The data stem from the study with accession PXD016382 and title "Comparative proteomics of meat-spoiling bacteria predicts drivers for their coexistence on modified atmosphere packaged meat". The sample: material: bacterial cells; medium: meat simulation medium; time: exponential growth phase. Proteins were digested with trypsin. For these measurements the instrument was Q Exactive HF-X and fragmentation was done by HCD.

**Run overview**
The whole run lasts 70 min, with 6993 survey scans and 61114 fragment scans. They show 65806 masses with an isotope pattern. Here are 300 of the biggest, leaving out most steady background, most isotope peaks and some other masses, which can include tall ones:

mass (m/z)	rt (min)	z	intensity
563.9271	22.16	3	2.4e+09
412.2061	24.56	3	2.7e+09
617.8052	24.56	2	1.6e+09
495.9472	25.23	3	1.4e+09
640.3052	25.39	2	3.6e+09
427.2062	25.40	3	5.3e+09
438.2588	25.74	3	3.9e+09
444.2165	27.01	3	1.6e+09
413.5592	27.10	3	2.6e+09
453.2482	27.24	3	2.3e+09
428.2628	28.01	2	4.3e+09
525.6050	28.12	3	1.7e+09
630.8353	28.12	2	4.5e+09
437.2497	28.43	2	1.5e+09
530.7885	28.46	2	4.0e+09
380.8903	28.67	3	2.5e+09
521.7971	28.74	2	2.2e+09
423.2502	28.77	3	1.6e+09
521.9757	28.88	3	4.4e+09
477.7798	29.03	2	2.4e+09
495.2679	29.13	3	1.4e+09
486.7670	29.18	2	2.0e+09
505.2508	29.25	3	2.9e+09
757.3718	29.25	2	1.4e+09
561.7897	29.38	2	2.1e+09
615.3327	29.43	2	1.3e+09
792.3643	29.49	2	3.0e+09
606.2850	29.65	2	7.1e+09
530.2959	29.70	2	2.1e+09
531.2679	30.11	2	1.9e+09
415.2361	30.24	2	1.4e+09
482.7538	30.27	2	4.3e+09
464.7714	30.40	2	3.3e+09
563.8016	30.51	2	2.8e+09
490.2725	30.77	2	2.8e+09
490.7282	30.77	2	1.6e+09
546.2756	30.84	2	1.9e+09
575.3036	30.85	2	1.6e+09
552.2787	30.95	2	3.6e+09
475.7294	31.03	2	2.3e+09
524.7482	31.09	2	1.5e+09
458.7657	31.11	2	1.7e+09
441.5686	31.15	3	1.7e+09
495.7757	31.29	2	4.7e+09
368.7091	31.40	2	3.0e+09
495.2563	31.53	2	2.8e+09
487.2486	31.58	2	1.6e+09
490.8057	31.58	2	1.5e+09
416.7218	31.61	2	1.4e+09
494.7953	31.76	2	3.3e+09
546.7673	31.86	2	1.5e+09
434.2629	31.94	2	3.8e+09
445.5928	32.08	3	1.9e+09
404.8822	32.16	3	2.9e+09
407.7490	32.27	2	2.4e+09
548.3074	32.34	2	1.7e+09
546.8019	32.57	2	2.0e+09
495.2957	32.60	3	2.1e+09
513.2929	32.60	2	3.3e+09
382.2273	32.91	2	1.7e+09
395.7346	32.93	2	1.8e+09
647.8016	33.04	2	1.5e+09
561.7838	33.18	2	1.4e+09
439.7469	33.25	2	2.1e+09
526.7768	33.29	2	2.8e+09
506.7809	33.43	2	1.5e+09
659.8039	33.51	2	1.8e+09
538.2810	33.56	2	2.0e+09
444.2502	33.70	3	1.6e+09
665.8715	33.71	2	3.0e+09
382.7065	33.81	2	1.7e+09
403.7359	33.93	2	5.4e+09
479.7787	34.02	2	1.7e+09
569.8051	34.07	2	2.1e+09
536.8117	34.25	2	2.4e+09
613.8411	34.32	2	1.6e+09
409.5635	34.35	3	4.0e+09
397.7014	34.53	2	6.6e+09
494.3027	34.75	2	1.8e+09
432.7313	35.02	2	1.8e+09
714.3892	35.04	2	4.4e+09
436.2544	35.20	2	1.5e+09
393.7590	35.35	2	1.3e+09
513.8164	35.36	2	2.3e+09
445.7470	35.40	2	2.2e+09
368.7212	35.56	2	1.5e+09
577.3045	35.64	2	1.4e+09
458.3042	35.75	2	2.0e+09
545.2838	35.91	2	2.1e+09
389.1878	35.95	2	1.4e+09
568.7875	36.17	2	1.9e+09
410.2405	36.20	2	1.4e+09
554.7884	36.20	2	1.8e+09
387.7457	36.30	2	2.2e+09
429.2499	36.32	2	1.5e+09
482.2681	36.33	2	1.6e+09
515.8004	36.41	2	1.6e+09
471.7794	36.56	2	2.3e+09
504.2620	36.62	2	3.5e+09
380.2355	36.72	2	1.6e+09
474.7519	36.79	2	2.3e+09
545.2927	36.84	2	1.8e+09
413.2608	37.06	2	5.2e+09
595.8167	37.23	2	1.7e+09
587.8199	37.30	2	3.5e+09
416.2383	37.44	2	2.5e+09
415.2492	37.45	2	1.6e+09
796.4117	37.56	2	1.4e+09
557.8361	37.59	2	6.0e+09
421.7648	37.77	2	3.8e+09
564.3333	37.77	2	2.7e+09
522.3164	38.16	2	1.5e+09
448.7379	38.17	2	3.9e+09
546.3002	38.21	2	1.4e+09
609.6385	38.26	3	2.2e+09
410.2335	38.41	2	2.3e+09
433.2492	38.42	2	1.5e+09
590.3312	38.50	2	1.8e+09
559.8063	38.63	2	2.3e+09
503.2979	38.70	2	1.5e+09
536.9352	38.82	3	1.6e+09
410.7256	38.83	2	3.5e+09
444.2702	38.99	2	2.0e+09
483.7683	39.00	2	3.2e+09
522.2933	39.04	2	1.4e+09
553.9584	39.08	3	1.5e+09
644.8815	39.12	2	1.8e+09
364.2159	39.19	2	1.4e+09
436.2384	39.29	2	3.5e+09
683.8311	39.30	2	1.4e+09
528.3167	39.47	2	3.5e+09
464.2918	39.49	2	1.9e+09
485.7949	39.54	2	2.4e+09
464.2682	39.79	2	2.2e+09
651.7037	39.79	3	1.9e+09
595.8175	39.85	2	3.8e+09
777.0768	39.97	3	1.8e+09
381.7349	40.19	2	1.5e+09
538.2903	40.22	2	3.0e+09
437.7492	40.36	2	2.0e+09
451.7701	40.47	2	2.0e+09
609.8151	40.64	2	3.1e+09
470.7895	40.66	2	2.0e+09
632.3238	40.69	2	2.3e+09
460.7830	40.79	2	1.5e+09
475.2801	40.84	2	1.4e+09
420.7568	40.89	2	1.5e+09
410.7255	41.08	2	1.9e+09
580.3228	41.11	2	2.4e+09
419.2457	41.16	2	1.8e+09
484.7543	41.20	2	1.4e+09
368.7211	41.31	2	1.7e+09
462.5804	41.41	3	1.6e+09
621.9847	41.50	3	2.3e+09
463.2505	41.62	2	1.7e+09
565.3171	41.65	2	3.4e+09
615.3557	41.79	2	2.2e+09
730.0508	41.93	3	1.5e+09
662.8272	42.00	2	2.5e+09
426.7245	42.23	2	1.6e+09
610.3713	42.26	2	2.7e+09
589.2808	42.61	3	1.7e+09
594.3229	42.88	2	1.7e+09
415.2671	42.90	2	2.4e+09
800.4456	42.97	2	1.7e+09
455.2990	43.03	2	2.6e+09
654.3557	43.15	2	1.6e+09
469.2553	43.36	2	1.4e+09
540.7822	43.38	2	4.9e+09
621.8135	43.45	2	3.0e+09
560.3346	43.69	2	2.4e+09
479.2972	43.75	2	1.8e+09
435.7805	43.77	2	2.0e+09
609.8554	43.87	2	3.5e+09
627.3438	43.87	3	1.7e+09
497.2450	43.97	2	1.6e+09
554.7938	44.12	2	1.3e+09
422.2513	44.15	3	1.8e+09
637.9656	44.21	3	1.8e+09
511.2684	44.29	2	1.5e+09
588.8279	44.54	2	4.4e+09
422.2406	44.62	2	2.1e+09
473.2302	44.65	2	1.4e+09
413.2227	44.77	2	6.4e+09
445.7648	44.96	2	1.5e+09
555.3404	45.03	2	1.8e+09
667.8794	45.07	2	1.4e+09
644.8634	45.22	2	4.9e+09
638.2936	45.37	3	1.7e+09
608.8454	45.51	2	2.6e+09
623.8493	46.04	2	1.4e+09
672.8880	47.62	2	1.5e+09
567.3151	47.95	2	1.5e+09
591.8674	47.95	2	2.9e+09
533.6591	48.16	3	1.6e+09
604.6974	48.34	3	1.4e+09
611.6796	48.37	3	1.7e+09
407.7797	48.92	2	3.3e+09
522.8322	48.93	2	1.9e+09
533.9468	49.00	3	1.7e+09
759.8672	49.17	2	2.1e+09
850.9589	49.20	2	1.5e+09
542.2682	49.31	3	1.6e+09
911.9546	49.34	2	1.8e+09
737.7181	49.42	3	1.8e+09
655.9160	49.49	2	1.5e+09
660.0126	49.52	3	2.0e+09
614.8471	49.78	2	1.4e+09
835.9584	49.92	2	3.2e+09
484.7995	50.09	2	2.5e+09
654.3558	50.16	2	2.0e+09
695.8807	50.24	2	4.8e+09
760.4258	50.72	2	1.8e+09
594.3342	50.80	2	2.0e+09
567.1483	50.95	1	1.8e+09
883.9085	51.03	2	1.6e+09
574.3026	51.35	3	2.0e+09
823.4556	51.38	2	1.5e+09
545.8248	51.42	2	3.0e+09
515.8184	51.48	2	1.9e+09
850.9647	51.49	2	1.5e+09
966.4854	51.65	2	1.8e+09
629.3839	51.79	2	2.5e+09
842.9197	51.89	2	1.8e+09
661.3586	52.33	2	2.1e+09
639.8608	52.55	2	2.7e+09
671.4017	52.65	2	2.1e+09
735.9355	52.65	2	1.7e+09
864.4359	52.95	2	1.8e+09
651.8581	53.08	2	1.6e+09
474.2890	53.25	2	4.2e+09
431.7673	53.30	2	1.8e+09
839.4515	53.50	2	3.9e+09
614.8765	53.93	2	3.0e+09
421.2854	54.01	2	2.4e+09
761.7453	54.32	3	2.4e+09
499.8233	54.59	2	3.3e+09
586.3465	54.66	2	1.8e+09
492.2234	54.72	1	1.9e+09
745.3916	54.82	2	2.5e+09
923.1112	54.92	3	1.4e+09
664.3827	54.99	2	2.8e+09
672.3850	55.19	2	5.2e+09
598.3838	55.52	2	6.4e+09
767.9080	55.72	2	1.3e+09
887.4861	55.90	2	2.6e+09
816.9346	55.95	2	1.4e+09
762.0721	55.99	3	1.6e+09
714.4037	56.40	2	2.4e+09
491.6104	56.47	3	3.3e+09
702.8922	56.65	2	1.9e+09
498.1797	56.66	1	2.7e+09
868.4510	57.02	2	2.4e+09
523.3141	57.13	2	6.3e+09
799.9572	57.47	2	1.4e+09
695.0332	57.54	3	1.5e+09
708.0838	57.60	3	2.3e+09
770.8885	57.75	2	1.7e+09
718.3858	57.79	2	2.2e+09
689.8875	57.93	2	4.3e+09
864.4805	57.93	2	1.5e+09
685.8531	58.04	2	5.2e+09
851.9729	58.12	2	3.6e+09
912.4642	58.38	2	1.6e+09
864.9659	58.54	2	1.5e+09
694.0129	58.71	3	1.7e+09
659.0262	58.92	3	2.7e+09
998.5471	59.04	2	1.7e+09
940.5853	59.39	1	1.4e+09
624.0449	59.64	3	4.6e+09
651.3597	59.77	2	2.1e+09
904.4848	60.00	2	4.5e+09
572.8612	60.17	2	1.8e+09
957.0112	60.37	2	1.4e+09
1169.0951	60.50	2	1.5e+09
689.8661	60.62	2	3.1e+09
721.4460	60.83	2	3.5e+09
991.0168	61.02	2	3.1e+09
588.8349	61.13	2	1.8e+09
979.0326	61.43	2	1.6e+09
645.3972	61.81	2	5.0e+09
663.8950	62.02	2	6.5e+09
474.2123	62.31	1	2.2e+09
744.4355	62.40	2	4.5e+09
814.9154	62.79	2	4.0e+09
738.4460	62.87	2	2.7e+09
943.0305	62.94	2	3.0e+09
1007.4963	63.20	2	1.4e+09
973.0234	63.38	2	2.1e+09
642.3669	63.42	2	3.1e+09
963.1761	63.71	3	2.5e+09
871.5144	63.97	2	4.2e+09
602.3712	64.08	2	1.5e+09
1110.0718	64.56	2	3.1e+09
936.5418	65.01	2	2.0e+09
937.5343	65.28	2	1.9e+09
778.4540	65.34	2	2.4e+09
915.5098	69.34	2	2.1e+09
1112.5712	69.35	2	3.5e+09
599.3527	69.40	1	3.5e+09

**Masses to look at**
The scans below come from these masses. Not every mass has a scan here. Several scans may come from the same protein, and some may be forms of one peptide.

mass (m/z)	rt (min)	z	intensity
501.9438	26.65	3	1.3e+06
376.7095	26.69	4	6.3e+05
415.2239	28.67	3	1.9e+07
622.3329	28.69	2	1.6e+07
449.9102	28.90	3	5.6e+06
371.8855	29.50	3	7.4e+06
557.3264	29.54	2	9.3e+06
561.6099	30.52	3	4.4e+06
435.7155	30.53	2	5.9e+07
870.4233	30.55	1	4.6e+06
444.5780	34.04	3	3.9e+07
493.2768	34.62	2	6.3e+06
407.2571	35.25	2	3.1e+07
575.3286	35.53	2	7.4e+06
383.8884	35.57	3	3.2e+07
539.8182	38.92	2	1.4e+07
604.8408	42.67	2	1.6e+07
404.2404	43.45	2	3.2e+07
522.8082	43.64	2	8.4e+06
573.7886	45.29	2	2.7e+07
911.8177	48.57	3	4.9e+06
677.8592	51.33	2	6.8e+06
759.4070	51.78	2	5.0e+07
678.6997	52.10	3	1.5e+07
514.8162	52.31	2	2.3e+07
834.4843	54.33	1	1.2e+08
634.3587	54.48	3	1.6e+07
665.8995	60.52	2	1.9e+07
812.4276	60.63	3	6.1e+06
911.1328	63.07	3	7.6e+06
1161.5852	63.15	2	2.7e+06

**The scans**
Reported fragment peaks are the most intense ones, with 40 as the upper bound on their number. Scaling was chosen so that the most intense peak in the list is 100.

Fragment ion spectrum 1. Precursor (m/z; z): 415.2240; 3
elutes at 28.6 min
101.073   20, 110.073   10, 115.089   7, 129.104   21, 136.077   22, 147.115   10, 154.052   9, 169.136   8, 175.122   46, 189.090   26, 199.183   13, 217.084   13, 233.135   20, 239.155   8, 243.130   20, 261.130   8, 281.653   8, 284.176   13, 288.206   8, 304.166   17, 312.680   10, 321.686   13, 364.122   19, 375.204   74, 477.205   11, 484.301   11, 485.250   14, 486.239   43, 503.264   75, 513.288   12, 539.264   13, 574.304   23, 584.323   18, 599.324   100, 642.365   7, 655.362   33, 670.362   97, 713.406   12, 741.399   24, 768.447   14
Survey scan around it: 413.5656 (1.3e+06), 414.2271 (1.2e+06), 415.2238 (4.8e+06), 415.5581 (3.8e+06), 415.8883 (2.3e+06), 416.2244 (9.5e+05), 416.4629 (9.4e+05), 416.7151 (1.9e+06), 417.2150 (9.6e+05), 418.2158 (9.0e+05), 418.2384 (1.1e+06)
What each peak is:
- b5, 599.324
- b6, 670.362
- y4, 503.264
- y3, 375.204
- y1, 175.122
- y4-NH3, 486.239
- b7, 741.399
- y5, 574.304
- immonium Q, 101.073
- y4-H2O²⁺, 243.130
- y2, 304.166
- y4-H2O, 485.250
- a7, 713.406
- b2-NH3, 239.155
- a6, 642.365
Best hit: VRIDDAAQAER, firm
Source protein: DNA topoisomerase 4 subunit B (parE, A0AAW8RG15)
Probable co-eluting peptide: SEM(ox)IIAATQHK, 3+, precursor 415.55. Ions: y1 147.115, b2 217.084, y2 284.176, b3 364.122, b4 477.205, y4 513.288, y5 584.323, y6 655.362, y7 768.447

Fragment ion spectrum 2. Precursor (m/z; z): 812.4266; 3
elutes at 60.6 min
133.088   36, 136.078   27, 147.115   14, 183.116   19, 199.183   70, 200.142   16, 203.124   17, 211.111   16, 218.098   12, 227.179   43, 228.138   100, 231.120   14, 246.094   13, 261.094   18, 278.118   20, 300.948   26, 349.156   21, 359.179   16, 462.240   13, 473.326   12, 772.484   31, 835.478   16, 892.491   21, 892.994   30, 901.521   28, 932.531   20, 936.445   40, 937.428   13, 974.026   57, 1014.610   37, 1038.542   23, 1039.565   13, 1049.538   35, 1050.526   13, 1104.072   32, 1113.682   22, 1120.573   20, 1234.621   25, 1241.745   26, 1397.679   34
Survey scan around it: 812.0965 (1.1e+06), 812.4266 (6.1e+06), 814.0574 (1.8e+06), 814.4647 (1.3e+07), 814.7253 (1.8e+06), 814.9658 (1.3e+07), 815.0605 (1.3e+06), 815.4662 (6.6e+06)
What each peak is:
- b2, 228.138
- y17²⁺, 974.026
- y9, 1014.610
- y19²⁺, 1104.072
- y7, 772.484
- y16²⁺ 13C, 892.994
- y8, 901.521
- immonium Y, 136.078
- y11, 1241.745
- y18²⁺, 1038.542
- y10, 1113.682
- y16²⁺, 892.491
- YN internal, 278.118
- ME internal, 261.094
- b2-NH3, 211.111
- a2, 200.142
- y15²⁺, 835.478
- b3, 359.179
- y1, 147.115
- NM internal, 246.094
- y4, 473.326
- NM-CO internal, 218.098
Best hit: INMEYNDEAIQVLEGLEAVRK via the M+1 peak, firm
Source protein: DNA topoisomerase 4 subunit B (parE, A0AAW8RG15)

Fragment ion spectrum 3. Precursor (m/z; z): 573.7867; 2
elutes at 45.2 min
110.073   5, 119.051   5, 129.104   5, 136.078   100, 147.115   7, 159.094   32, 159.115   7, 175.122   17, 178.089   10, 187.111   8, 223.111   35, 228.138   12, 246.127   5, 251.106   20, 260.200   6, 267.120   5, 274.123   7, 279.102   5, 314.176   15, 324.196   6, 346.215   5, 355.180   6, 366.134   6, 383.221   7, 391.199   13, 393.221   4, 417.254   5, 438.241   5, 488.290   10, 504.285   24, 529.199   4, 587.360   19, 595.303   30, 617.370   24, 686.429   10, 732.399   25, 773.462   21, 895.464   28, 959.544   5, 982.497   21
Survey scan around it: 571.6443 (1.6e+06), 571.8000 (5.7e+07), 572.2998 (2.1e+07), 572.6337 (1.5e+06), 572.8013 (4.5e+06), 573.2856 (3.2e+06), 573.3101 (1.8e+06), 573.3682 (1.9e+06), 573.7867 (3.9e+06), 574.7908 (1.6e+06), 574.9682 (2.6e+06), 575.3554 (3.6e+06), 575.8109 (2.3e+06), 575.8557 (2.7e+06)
What each peak is:
- immonium Y, 136.078
- a2, 223.111
- y7, 895.464
- y6, 732.399
- y5, 617.370
- y4, 504.285
- y8, 982.497
- b2, 251.106
- y1, 175.122
- y3, 391.199
- SYD internal, 366.134
- YD internal, 279.102
- b4, 529.199
Best hit: YSYDILSER via the M+1 peak, firm
Source protein: DNA topoisomerase 4 subunit B (parE, A0AAW8RG15)

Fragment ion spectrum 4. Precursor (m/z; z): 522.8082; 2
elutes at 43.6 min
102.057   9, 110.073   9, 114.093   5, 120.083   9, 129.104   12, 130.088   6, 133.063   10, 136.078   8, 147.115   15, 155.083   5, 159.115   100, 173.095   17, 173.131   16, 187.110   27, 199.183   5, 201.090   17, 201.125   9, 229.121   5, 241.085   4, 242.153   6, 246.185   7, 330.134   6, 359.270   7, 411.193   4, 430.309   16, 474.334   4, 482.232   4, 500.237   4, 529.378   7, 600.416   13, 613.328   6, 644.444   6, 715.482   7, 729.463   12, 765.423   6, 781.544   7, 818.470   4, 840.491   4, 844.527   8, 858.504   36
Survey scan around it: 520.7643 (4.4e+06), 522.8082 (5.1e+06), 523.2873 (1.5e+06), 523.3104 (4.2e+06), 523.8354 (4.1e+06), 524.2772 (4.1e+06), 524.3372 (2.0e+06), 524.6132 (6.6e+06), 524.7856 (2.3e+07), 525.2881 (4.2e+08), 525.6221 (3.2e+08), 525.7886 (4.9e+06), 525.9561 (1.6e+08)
What each peak is:
- a2, 173.095
- b2, 201.090
- y1, 147.115
- y1-H2O, 129.104
- immonium E, 102.057
- y8, 844.527
- y7, 715.482
- y6, 644.444
- y1-NH3, 130.088
- b3, 330.134
- y4, 474.334
Best hit: AEEAGITLIK, firm
Source protein: LacI family transcriptional regulator (CKN69_06405, A0A2R8A2T3)

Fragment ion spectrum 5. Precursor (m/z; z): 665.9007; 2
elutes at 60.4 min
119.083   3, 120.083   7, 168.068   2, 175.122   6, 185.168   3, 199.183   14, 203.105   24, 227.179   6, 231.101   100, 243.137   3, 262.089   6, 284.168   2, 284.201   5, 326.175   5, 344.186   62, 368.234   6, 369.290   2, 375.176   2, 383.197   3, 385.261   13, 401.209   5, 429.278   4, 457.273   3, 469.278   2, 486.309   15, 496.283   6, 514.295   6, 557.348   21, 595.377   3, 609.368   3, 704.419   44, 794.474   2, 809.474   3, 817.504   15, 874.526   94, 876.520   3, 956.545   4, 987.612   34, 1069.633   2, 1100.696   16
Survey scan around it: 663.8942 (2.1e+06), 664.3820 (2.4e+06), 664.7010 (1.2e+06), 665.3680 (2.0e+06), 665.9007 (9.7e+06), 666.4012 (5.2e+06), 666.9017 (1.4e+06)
What each peak is:
- b2, 231.101
- y8, 874.526
- b3, 344.186
- y6, 704.419
- y9, 987.612
- a2, 203.105
- y5, 557.348
- y10, 1100.696
- y7, 817.504
- y4, 486.309
- LI-CO internal, 199.183
- y3, 385.261
- immonium F, 120.083
- y3-NH3, 368.234
- y1, 175.122
- LI internal, 227.179
- b5, 514.295
- b5-H2O, 496.283
- LIG internal, 284.201
- b3-H2O, 326.175
- a4, 429.278
- b4, 457.273
- EL internal, 243.137
- b6-H2O, 609.368
- y4-NH3, 469.278
Best hit: TELIGLFATPIR, firm
Source protein: Shikimate dehydrogenase (NADP(+)) (aroE, A0AAW8R6M0)

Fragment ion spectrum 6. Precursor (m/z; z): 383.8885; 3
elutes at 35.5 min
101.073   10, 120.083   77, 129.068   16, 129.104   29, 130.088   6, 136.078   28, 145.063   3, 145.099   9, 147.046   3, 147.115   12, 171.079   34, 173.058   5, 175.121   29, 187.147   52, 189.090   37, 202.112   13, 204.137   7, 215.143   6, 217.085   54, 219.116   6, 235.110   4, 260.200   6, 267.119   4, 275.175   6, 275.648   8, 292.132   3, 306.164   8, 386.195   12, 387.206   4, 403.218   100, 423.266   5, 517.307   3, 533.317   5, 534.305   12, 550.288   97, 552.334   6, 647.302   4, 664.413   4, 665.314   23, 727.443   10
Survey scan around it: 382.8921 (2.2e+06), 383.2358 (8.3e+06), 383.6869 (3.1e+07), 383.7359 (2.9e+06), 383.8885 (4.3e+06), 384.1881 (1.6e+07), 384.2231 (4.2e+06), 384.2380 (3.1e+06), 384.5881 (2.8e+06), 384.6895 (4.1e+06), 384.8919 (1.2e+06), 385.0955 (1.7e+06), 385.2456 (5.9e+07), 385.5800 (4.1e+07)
What each peak is:
- y1-H2O, 129.104
- immonium Y, 136.078
- y1, 147.115
- y7, 727.443
- y2, 204.137
- y1-NH3, 130.088
- y3, 275.175
- a2, 267.119
- y5, 517.307
Best hit: YMKPLIEAGK, good
Source protein: DNA topoisomerase 4 subunit B (parE, A0AAW8RG15)

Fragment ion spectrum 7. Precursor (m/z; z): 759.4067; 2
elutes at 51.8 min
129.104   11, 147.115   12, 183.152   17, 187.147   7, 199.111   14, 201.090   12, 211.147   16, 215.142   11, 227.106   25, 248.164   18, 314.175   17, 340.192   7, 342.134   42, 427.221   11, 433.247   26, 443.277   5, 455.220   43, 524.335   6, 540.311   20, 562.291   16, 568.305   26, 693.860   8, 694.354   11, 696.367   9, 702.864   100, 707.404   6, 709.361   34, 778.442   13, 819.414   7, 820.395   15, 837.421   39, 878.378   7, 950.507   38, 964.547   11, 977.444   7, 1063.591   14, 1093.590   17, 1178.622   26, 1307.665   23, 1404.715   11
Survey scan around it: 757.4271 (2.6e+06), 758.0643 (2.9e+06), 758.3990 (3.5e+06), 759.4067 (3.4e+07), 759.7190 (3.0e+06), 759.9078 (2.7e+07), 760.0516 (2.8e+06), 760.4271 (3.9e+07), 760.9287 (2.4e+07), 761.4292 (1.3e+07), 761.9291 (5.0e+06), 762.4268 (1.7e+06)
What each peak is:
- y12²⁺, 702.864
- b4, 455.220
- PED internal, 342.134
- y7, 837.421
- y8, 950.507
- y6, 709.361
- y4, 433.247
- b5, 568.305
- y10, 1178.622
- PE internal, 227.106
- y11, 1307.665
- a5, 540.311
- y2, 248.164
- a2, 183.152
- b2, 211.147
- y5, 562.291
- y7-NH3, 820.395
- PE-CO internal, 199.111
- y9, 1063.591
- y1, 147.115
- y12-NH3²⁺, 694.354
- y12, 1404.715
- y1-H2O, 129.104
- PEDLLQ internal, 696.367
- y12-H2O²⁺, 693.860
- y7-H2O, 819.414
- b3, 340.192
Best hit: IPEDLLQFEGQTK, firm
Source protein: DNA topoisomerase 4 subunit B (parE, A0AAW8RG15)

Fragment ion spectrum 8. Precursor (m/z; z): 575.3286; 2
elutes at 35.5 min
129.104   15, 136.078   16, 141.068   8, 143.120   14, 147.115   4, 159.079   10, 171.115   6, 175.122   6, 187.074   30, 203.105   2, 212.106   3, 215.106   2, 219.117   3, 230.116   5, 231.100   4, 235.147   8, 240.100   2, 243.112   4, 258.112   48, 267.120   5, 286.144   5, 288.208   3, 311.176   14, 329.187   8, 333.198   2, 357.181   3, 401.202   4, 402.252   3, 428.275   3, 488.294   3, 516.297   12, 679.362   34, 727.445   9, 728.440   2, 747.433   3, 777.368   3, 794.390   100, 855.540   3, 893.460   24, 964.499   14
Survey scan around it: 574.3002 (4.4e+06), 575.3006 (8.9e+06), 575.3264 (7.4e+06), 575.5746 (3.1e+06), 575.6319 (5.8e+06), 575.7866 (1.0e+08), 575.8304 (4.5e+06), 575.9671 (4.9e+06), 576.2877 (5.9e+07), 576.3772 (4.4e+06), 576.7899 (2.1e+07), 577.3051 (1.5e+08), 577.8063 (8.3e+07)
What each peak is:
- immonium Y, 136.078
- y7, 727.445
- a2, 267.120
- y1, 147.115
- y8²⁺, 428.275
- y8, 855.540
Best hit: YMKPLIEAGK, good
Source protein: DNA topoisomerase 4 subunit B (parE, A0AAW8RG15)

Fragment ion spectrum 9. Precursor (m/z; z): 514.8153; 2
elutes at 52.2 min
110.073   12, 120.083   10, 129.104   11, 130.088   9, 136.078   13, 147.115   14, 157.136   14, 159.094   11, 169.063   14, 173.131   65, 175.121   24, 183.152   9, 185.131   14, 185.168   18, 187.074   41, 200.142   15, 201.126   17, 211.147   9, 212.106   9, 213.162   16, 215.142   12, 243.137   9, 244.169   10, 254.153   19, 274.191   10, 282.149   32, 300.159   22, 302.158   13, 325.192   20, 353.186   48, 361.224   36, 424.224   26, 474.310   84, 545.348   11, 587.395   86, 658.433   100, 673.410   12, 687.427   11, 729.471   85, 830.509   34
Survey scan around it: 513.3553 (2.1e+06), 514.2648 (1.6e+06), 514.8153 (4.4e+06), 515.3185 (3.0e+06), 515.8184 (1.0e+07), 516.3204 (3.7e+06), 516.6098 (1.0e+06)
What each peak is:
- y6, 658.433
- y5, 587.395
- y7, 729.471
- y4, 474.310
- IS-CO internal, 173.131
- b4-H2O, 353.186
- b2, 187.074
- y3, 361.224
- b3-H2O, 282.149
- b5-H2O, 424.224
- y1, 175.121
- b3, 300.159
- IS internal, 201.126
- LA-CO internal, 157.136
- LA internal, 185.131
- b2-H2O, 169.063
- y2, 274.191
Best hit: EGLAAIISVR, firm
Source protein: DNA topoisomerase 4 subunit B (parE, A0AAW8RG15)

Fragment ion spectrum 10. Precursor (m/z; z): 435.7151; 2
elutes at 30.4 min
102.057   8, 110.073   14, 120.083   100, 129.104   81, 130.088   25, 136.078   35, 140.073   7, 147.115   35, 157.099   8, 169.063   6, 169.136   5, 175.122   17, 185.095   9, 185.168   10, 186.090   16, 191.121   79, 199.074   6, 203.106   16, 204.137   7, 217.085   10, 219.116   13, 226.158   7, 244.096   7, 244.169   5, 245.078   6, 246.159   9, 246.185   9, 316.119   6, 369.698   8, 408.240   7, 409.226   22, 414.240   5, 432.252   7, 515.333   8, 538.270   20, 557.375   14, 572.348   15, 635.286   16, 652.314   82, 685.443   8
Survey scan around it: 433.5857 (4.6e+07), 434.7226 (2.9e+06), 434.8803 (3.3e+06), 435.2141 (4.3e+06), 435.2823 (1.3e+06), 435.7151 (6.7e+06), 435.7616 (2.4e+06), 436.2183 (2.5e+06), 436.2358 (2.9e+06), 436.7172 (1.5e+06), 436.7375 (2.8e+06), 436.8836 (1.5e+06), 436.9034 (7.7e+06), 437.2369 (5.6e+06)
What each peak is:
- immonium F, 120.083
- y5, 652.314
- a2, 191.121
- immonium Y, 136.078
- y3, 409.226
- y4, 538.270
- y1, 175.122
- y5-NH3, 635.286
- b2, 219.116
- y2, 246.159
- immonium E, 102.057
- NE internal, 244.096
Best hit: AFNEYAR, firm
Source protein: DNA topoisomerase 4 subunit B (parE, A0AAW8RG15)

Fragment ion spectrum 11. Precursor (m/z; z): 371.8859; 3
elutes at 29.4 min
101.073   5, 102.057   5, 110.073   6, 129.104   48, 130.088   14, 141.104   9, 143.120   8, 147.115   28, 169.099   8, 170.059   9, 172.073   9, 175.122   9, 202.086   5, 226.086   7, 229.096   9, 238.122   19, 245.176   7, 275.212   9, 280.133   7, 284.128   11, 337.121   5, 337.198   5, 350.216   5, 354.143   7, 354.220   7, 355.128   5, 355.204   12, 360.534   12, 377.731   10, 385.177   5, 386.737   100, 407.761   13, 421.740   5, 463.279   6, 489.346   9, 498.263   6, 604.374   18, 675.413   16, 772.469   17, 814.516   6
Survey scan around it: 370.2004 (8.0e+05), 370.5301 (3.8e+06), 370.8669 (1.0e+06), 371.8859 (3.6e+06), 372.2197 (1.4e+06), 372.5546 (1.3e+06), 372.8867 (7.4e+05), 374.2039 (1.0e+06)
What each peak is:
- y7²⁺, 386.737
- y1-H2O, 129.104
- y1, 147.115
- y5, 604.374
- y7, 772.469
- y6, 675.413
- y1-NH3, 130.088
- PAD internal, 284.128
- y7-H2O²⁺, 377.731
- y4, 489.346
- b2, 172.073
- PA-CO internal, 141.104
- y2, 275.212
- b3, 229.096
- PA internal, 169.099
- y4²⁺, 245.176
- y9-NH3²⁺, 463.279
- PADTL internal, 498.263
- PADT internal, 385.177
Best hit: NGGIPADTLKK, firm
Source protein: DNA topoisomerase 4 subunit B (parE, A0AAW8RG15)

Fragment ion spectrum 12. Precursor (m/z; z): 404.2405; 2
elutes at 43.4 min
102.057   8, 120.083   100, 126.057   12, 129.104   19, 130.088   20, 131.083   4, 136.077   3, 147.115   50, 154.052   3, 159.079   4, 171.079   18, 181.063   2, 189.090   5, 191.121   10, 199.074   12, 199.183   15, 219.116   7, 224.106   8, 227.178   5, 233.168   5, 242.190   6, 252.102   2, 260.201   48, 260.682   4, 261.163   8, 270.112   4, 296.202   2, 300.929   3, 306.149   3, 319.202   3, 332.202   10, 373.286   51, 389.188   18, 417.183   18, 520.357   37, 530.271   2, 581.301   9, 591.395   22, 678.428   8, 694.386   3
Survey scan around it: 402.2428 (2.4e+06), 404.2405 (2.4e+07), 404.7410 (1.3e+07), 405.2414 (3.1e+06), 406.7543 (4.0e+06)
What each peak is:
- immonium F, 120.083
- y3, 373.286
- y1, 147.115
- y2, 260.201
- y4, 520.357
- y5, 591.395
- y1-NH3, 130.088
- y1-H2O, 129.104
- b4-H2O, 417.183
- LL-CO internal, 199.183
- b2-H2O, 199.074
- AF-CO internal, 191.121
- AFL internal, 332.202
- a1, 102.057
- FL internal, 261.163
- y6, 678.428
- AF internal, 219.116
- y2-H2O, 242.190
- a2, 189.090
- LL internal, 227.178
- FL-CO internal, 233.168
- SA-CO internal, 131.083
- y4²⁺, 260.682
- b3-H2O, 270.112
- SA internal, 159.079
- SAF internal, 306.149
- b5-H2O, 530.271
- y5²⁺, 296.202
Best hit: ESAFLLK, firm
Source protein: DNA topoisomerase 4 subunit B (parE, A0AAW8RG15)

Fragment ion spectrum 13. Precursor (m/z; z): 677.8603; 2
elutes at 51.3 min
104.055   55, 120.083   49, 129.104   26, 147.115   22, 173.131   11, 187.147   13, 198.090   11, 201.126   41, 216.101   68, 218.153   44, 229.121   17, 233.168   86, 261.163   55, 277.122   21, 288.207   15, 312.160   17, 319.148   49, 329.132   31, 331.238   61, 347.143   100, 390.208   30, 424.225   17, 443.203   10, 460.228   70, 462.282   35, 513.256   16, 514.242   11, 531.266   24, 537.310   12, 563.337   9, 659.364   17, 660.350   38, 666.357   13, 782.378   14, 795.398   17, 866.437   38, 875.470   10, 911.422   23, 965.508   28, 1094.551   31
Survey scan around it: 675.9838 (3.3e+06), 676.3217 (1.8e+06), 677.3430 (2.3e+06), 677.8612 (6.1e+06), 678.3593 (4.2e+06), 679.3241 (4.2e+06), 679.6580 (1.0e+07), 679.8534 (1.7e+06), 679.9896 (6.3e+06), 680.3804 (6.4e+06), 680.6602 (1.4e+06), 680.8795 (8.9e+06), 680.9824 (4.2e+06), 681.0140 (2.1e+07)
What each peak is:
- a2, 233.168
- b2, 261.163
- immonium F, 120.083
- y7, 866.437
- y9, 1094.551
- b3, 390.208
- y8, 965.508
- y1-H2O, 129.104
- y1, 147.115
- y3, 424.225
- y6, 795.398
- y5, 666.357
- y4, 537.310
Best hit: IFEVAEELNYK, firm
Source protein: LacI family transcriptional regulator (CKN69_06405, A0A2R8A2T3)

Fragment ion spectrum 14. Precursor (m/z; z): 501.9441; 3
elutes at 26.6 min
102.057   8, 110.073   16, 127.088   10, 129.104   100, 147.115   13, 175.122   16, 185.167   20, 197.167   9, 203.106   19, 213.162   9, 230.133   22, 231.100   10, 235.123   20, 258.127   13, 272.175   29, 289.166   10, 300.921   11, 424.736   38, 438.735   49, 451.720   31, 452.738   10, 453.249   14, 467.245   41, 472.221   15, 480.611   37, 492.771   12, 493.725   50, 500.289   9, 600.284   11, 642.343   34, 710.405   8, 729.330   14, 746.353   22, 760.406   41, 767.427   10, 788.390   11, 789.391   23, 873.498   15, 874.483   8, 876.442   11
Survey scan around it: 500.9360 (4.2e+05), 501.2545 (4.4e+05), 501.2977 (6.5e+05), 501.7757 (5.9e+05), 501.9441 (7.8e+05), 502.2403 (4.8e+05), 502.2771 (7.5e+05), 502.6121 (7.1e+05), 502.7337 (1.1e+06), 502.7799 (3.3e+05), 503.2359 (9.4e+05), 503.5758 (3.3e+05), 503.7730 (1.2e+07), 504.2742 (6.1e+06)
What each peak is:
- y2, 272.175
- y1, 175.122
- y4, 500.289
Best hit: RVSTLM(ox)GDKVEPR, good
Source protein: DNA topoisomerase 4 subunit B (parE, A0AAW8RG15)

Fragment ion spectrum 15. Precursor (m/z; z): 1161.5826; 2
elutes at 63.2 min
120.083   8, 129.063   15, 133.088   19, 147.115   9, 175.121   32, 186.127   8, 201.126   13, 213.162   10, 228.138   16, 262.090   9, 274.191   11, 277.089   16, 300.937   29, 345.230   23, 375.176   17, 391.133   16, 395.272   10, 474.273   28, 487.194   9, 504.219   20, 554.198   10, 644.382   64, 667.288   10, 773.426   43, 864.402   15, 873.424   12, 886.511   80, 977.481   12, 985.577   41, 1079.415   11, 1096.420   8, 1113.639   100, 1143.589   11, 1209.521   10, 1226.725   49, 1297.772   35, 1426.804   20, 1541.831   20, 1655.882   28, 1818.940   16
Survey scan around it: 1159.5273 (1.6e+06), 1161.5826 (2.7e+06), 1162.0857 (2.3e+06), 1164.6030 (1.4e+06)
What each peak is:
- y10, 1113.639
- y8, 886.511
- y6, 644.382
- y11, 1226.725
- y7, 773.426
- y9, 985.577
- y12, 1297.772
- y1, 175.121
- y4, 474.273
- y15, 1655.882
- y3, 345.230
- y13, 1426.804
- y14, 1541.831
- b4, 504.219
- b3, 375.176
- NM(ox)E internal, 391.133
- M(ox)E internal, 277.089
- b2, 228.138
- y16, 1818.940
- y2, 274.191
- b9-NH3, 1079.415
- b5, 667.288
- b10, 1209.521
- VL internal, 213.162
- NM(ox)EY internal, 554.198
- b4-NH3, 487.194
- NM(ox) internal, 262.090
Best hit: INM(ox)EYNDEAIQVLEGLEAVR, firm
Source protein: DNA topoisomerase 4 subunit B (parE, A0AAW8RG15)

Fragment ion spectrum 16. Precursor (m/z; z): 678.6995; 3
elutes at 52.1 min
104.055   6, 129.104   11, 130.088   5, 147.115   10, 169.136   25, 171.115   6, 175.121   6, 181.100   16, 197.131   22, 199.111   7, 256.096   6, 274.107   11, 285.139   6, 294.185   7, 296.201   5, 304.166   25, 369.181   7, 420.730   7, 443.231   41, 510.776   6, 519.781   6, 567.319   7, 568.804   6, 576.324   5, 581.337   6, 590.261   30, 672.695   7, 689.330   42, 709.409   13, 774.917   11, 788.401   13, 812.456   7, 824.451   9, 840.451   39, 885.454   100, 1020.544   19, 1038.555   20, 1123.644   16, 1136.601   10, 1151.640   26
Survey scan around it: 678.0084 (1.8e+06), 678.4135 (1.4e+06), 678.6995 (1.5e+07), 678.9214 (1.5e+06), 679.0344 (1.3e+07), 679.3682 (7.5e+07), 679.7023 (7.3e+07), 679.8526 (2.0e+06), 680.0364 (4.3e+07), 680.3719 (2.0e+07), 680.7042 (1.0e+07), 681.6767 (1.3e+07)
What each peak is:
- y1-H2O, 129.104
- y13²⁺, 774.917
- b3, 274.107
- y10, 1136.601
- y1, 147.115
- y14²⁺, 824.451
- b4-H2O, 369.181
- p-H2O³⁺, 672.695
- b3-H2O, 256.096
- y10²⁺, 568.804
- y5, 581.337
- y1-NH3, 130.088
Best hit: N(deam)GTIVHFKPDETIFSTVK, good
Source protein: DNA topoisomerase 4 subunit B (parE, A0AAW8RG15)

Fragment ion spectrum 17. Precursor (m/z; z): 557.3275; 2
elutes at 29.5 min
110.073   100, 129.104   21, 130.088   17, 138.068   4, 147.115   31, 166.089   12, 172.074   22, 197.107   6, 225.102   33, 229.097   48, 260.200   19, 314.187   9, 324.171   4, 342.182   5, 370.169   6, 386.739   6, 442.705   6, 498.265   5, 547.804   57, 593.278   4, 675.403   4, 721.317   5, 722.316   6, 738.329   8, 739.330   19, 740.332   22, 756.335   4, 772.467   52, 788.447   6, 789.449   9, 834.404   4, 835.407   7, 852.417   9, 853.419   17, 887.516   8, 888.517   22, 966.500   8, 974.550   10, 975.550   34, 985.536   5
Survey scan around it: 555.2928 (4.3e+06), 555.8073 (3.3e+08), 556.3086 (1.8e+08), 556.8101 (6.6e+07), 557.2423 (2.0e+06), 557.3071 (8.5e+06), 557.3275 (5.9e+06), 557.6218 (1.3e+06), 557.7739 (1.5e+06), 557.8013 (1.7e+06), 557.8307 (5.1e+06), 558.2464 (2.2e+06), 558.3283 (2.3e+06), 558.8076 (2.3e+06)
Same neutral mass as scan 11, at another charge and at about the same time. The peaks in common include that scan's b2, b3, y1, y7 and y7²⁺.
What each peak is:
- y7, 772.467
- b3, 229.097
- y1, 147.115
- b2, 172.074
- y1-H2O, 129.104
- y1-NH3, 130.088
- a4, 314.187
- y7²⁺, 386.739
- b4, 342.182
- PADTL internal, 498.265
- b4-H2O, 324.171
Best hit: NGGIPADTLKK, firm
Source protein: DNA topoisomerase 4 subunit B (parE, A0AAW8RG15)

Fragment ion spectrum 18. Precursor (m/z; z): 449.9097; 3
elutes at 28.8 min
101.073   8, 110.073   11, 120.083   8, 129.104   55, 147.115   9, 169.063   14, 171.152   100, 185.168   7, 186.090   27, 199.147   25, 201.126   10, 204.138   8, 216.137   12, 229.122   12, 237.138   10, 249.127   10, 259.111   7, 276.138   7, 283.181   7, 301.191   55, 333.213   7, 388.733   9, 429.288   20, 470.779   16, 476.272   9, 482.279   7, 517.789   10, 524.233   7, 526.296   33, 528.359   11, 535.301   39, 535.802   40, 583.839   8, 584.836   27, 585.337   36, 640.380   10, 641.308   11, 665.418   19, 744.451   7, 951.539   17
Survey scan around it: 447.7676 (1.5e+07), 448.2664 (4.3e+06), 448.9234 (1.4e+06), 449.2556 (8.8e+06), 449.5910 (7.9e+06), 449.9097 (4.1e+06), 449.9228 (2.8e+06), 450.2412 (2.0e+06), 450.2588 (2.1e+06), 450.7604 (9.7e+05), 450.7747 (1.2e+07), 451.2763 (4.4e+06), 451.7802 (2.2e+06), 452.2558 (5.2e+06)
What each peak is:
- y4-H2O, 482.279
Best hit: VSTLM(ox)GDKVEPR, tentative / KGLDGENVLGM(ox)AK, speculative
Source protein: DNA topoisomerase 4 subunit B (parE, A0AAW8RG15), if the peptide is right

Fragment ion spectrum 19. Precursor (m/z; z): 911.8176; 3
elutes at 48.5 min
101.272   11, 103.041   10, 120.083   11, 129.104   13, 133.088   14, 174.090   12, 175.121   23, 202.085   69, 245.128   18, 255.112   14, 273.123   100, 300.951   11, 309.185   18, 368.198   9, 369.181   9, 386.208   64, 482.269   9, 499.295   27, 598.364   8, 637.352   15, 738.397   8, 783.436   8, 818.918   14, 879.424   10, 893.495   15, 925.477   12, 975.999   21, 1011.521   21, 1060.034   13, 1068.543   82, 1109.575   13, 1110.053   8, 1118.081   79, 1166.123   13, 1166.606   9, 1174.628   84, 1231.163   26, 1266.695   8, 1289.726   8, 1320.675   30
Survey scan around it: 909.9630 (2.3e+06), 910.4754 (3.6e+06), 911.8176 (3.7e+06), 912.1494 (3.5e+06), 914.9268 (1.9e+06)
What each peak is:
- b3, 273.123
- y21²⁺, 1174.628
- y19²⁺, 1068.543
- y20²⁺, 1118.081
- b2, 202.085
- b4, 386.208
- y11, 1320.675
- b5, 499.295
- y22²⁺, 1231.163
- y1, 175.121
- y17²⁺, 975.999
- y18²⁺, 1011.521
- a3, 245.128
- y5, 637.352
- y14²⁺, 818.918
- b3-H2O, 255.112
- y19-NH3²⁺, 1060.034
- y20-NH3²⁺, 1109.575
- y16²⁺, 925.477
- a2, 174.090
- b5-NH3, 482.269
- b4-NH3, 369.181
- b4-H2O, 368.198
- y6, 738.397
- b6, 598.364
Best hit: NSAILVNATNVGMKPLENETPIHDR, firm
Source protein: Shikimate dehydrogenase (NADP(+)) (aroE, A0AAW8R6M0)

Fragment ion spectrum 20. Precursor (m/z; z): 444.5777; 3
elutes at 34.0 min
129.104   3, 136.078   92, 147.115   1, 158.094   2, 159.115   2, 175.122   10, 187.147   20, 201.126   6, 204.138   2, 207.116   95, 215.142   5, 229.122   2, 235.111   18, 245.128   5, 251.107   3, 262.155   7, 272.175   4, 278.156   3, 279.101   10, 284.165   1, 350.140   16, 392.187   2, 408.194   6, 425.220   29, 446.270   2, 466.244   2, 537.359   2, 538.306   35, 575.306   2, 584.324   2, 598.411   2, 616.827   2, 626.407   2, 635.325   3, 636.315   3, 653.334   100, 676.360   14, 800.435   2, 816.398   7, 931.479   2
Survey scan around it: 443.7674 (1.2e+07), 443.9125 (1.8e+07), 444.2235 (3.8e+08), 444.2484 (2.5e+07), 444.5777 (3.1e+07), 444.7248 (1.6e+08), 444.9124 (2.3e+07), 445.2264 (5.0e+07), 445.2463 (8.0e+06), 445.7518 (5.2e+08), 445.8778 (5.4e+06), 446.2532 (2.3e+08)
What each peak is:
- y1, 175.122
- y2, 272.175
- y7, 800.435
- y8²⁺, 466.244
- y1-NH3, 158.094
- a2, 159.115
- y8, 931.479
- y11²⁺, 616.827
Best hit: VSTLMGDKVEPR, good
Source protein: DNA topoisomerase 4 subunit B (parE, A0AAW8RG15)

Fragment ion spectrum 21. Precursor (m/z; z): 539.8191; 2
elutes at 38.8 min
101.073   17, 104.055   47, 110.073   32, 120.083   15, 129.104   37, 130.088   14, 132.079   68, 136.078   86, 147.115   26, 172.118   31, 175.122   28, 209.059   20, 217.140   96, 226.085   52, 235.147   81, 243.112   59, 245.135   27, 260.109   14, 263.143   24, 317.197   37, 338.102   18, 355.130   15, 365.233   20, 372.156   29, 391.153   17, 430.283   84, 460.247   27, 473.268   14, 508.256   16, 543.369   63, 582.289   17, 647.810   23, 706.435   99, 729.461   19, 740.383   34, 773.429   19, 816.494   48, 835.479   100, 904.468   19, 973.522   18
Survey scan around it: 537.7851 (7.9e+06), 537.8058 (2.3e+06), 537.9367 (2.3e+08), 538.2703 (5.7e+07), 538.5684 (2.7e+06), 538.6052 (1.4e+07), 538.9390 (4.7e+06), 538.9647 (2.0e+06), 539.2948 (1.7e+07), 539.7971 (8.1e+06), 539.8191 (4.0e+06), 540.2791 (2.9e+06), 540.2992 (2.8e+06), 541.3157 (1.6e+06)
What each peak is:
- immonium Y, 136.078
- a2, 235.147
- y8, 816.494
- y1-H2O, 129.104
- y1, 147.115
- b2, 263.143
- y7²⁺, 365.233
- y7, 729.461
- y1-NH3, 130.088
Best hit: YVSPALTTVK, good
Source protein: LacI family transcriptional regulator (CKN69_06405, A0A2R8A2T3)

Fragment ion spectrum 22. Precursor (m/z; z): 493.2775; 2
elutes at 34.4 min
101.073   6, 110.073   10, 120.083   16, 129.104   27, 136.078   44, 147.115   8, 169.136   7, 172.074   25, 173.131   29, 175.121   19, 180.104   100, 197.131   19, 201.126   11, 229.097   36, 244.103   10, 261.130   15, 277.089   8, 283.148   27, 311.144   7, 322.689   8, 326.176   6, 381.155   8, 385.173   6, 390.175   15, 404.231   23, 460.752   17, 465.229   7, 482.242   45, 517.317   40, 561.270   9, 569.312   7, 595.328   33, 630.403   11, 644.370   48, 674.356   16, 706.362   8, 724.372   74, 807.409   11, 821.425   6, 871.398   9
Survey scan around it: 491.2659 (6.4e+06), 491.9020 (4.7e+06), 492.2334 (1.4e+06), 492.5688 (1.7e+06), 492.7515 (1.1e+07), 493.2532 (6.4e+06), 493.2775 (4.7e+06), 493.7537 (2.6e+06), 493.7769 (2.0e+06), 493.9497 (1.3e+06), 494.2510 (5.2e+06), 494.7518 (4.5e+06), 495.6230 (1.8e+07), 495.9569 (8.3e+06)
Relative to scan 11, the neutral mass is about 128.10 Da lighter. Recurring here: scan 11's b2, b3 and y1. Moved by the same mass, divided by the ion's charge: that scan's y7 to 644.370 (y6 here), y7²⁺ to 322.689 (y6²⁺ here).
What each peak is:
- y6, 644.370
- b3, 229.097
- y1-H2O, 129.104
- b2, 172.074
- y6²⁺, 322.689
- y1, 147.115
- b9-H2O, 821.425
Best hit: NGGIPADTLK, good
Source protein: DNA topoisomerase 4 subunit B (parE, A0AAW8RG15)
Probable co-eluting peptide: LM(ox)EIGSYR, 2+, precursor 492.75. Ions: y1 175.121, b2 261.130, b3 390.175, y4 482.242, y5 595.328, y6 724.372

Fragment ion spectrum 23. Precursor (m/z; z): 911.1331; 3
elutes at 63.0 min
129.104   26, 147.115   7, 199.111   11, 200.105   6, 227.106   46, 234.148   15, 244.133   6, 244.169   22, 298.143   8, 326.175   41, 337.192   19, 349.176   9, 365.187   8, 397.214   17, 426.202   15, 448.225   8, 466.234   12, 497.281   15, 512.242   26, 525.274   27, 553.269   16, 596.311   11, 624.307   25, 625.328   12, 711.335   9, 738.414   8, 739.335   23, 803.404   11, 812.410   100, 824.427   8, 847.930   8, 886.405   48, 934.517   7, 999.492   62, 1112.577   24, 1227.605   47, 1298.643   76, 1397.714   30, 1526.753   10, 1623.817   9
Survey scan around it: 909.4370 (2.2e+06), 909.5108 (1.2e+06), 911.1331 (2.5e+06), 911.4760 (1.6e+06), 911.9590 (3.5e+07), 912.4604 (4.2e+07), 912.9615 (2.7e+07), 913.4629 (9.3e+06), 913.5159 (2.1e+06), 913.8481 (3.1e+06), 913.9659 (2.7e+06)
What each peak is: no ion series assigned
Best hit: no peptide assigned

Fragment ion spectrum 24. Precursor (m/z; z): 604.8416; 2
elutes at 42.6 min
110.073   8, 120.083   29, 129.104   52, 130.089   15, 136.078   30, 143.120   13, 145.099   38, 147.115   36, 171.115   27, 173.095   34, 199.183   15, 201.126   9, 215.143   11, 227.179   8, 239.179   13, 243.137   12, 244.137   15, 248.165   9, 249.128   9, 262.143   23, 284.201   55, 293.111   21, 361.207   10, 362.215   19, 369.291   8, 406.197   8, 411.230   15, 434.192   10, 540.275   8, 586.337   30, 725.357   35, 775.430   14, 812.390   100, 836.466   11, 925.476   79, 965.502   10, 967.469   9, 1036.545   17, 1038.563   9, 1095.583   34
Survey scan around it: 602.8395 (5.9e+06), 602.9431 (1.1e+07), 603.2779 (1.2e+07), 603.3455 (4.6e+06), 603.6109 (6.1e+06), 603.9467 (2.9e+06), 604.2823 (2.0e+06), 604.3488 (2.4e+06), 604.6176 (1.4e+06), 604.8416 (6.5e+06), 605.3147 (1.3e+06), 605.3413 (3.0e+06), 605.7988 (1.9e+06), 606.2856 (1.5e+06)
What each peak is:
- y7, 812.390
- y8, 925.476
- b3, 284.201
- y1-H2O, 129.104
- y1, 147.115
- y6, 725.357
- y10, 1095.583
- immonium Y, 136.078
- b2, 171.115
- y3, 411.230
- y1-NH3, 130.089
- IL-CO internal, 199.183
- a2, 143.120
- y9, 1038.563
- LS internal, 201.126
- y2, 248.165
- IL internal, 227.179
- y4, 540.275
Best hit: IGILSGQEYTK, firm
Source protein: LacI family transcriptional regulator (CKN69_06405, A0A2R8A2T3)

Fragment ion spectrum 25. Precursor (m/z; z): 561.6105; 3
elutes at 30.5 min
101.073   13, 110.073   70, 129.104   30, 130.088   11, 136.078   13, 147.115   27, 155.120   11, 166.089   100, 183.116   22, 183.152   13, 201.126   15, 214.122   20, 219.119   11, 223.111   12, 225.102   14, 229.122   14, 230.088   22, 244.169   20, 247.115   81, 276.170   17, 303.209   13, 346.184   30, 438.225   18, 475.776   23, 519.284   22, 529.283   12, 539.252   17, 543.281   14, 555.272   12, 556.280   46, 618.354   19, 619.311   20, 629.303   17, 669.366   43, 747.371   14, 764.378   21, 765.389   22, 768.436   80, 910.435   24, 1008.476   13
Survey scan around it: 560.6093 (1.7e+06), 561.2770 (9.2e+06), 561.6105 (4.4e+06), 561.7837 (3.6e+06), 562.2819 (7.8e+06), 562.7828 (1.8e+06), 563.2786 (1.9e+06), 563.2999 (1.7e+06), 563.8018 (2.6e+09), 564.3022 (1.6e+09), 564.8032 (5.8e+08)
What each peak is:
- immonium H, 110.073
- y6, 764.378
- y10²⁺, 629.303
- b2, 225.102
- p-H2O³⁺, 555.272
Best hit: HSISPQMHNEAFQR via the M+1 peak, speculative
Source protein: Shikimate dehydrogenase (NADP(+)) (aroE, A0AAW8R6M0), if the peptide is right

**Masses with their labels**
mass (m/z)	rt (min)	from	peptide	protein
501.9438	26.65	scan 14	RVSTLM(ox)GDKVEPR	parE
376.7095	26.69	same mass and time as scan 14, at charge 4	RVSTLM(ox)GDKVEPR	parE
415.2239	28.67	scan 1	VRIDDAAQAER	parE
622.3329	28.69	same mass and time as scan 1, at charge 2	VRIDDAAQAER	parE
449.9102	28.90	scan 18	VSTLM(ox)GDKVEPR (uncertain)	parE, if the peptide is right
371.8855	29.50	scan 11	NGGIPADTLKK	parE
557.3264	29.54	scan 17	NGGIPADTLKK	parE
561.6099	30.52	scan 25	HSISPQMHNEAFQR via the M+1 peak (only a guess)	aroE, if the peptide is right
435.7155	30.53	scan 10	AFNEYAR	parE
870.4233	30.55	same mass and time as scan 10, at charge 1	AFNEYAR	parE
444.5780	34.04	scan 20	VSTLMGDKVEPR	parE
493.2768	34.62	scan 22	NGGIPADTLK	parE
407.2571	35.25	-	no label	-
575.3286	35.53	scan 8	YMKPLIEAGK	parE
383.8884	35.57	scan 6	YMKPLIEAGK	parE
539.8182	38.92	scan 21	YVSPALTTVK	LacI family transcriptional regulator (A0A2R8A2T3)
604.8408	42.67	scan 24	IGILSGQEYTK	LacI family transcriptional regulator (A0A2R8A2T3)
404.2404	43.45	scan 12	ESAFLLK	parE
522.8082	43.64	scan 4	AEEAGITLIK	LacI family transcriptional regulator (A0A2R8A2T3)
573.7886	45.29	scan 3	YSYDILSER via the M+1 peak	parE
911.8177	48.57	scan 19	NSAILVNATNVGMKPLENETPIHDR	aroE
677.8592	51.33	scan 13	IFEVAEELNYK	LacI family transcriptional regulator (A0A2R8A2T3)
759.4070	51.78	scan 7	IPEDLLQFEGQTK	parE
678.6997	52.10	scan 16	N(deam)GTIVHFKPDETIFSTVK	parE
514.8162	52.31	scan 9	EGLAAIISVR	parE
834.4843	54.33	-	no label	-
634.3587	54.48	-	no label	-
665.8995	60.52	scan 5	TELIGLFATPIR	aroE
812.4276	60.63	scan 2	INMEYNDEAIQVLEGLEAVRK via the M+1 peak	parE
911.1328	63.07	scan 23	no label	-
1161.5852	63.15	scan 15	INM(ox)EYNDEAIQVLEGLEAVR	parE

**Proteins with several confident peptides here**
- Scans 1, 2, 3, 6, 7, 8, 9, 10, 11, 12, 14, 15, 16, 17, 20 and 22: 14 peptides of DNA topoisomerase 4 subunit B (parE, A0AAW8RG15). These scans cover residues 5-25, 149-159, 167-193, 196-202, 294-300, 319-341, 522-531 and 603-626 of its 675 residues. Scan 18 may belong here too.
- Scans 4, 13, 21 and 24: 4 peptides of LacI family transcriptional regulator (CKN69_06405, A0A2R8A2T3). These scans cover residues 41-51, 92-101, 174-184 and 280-289 of its 330 residues.
- Scans 5 and 19: 2 peptides of Shikimate dehydrogenase (NADP(+)) (aroE, A0AAW8R6M0). These scans cover residues 9-20 and 195-219 of its 284 residues. Scan 25 may belong here too.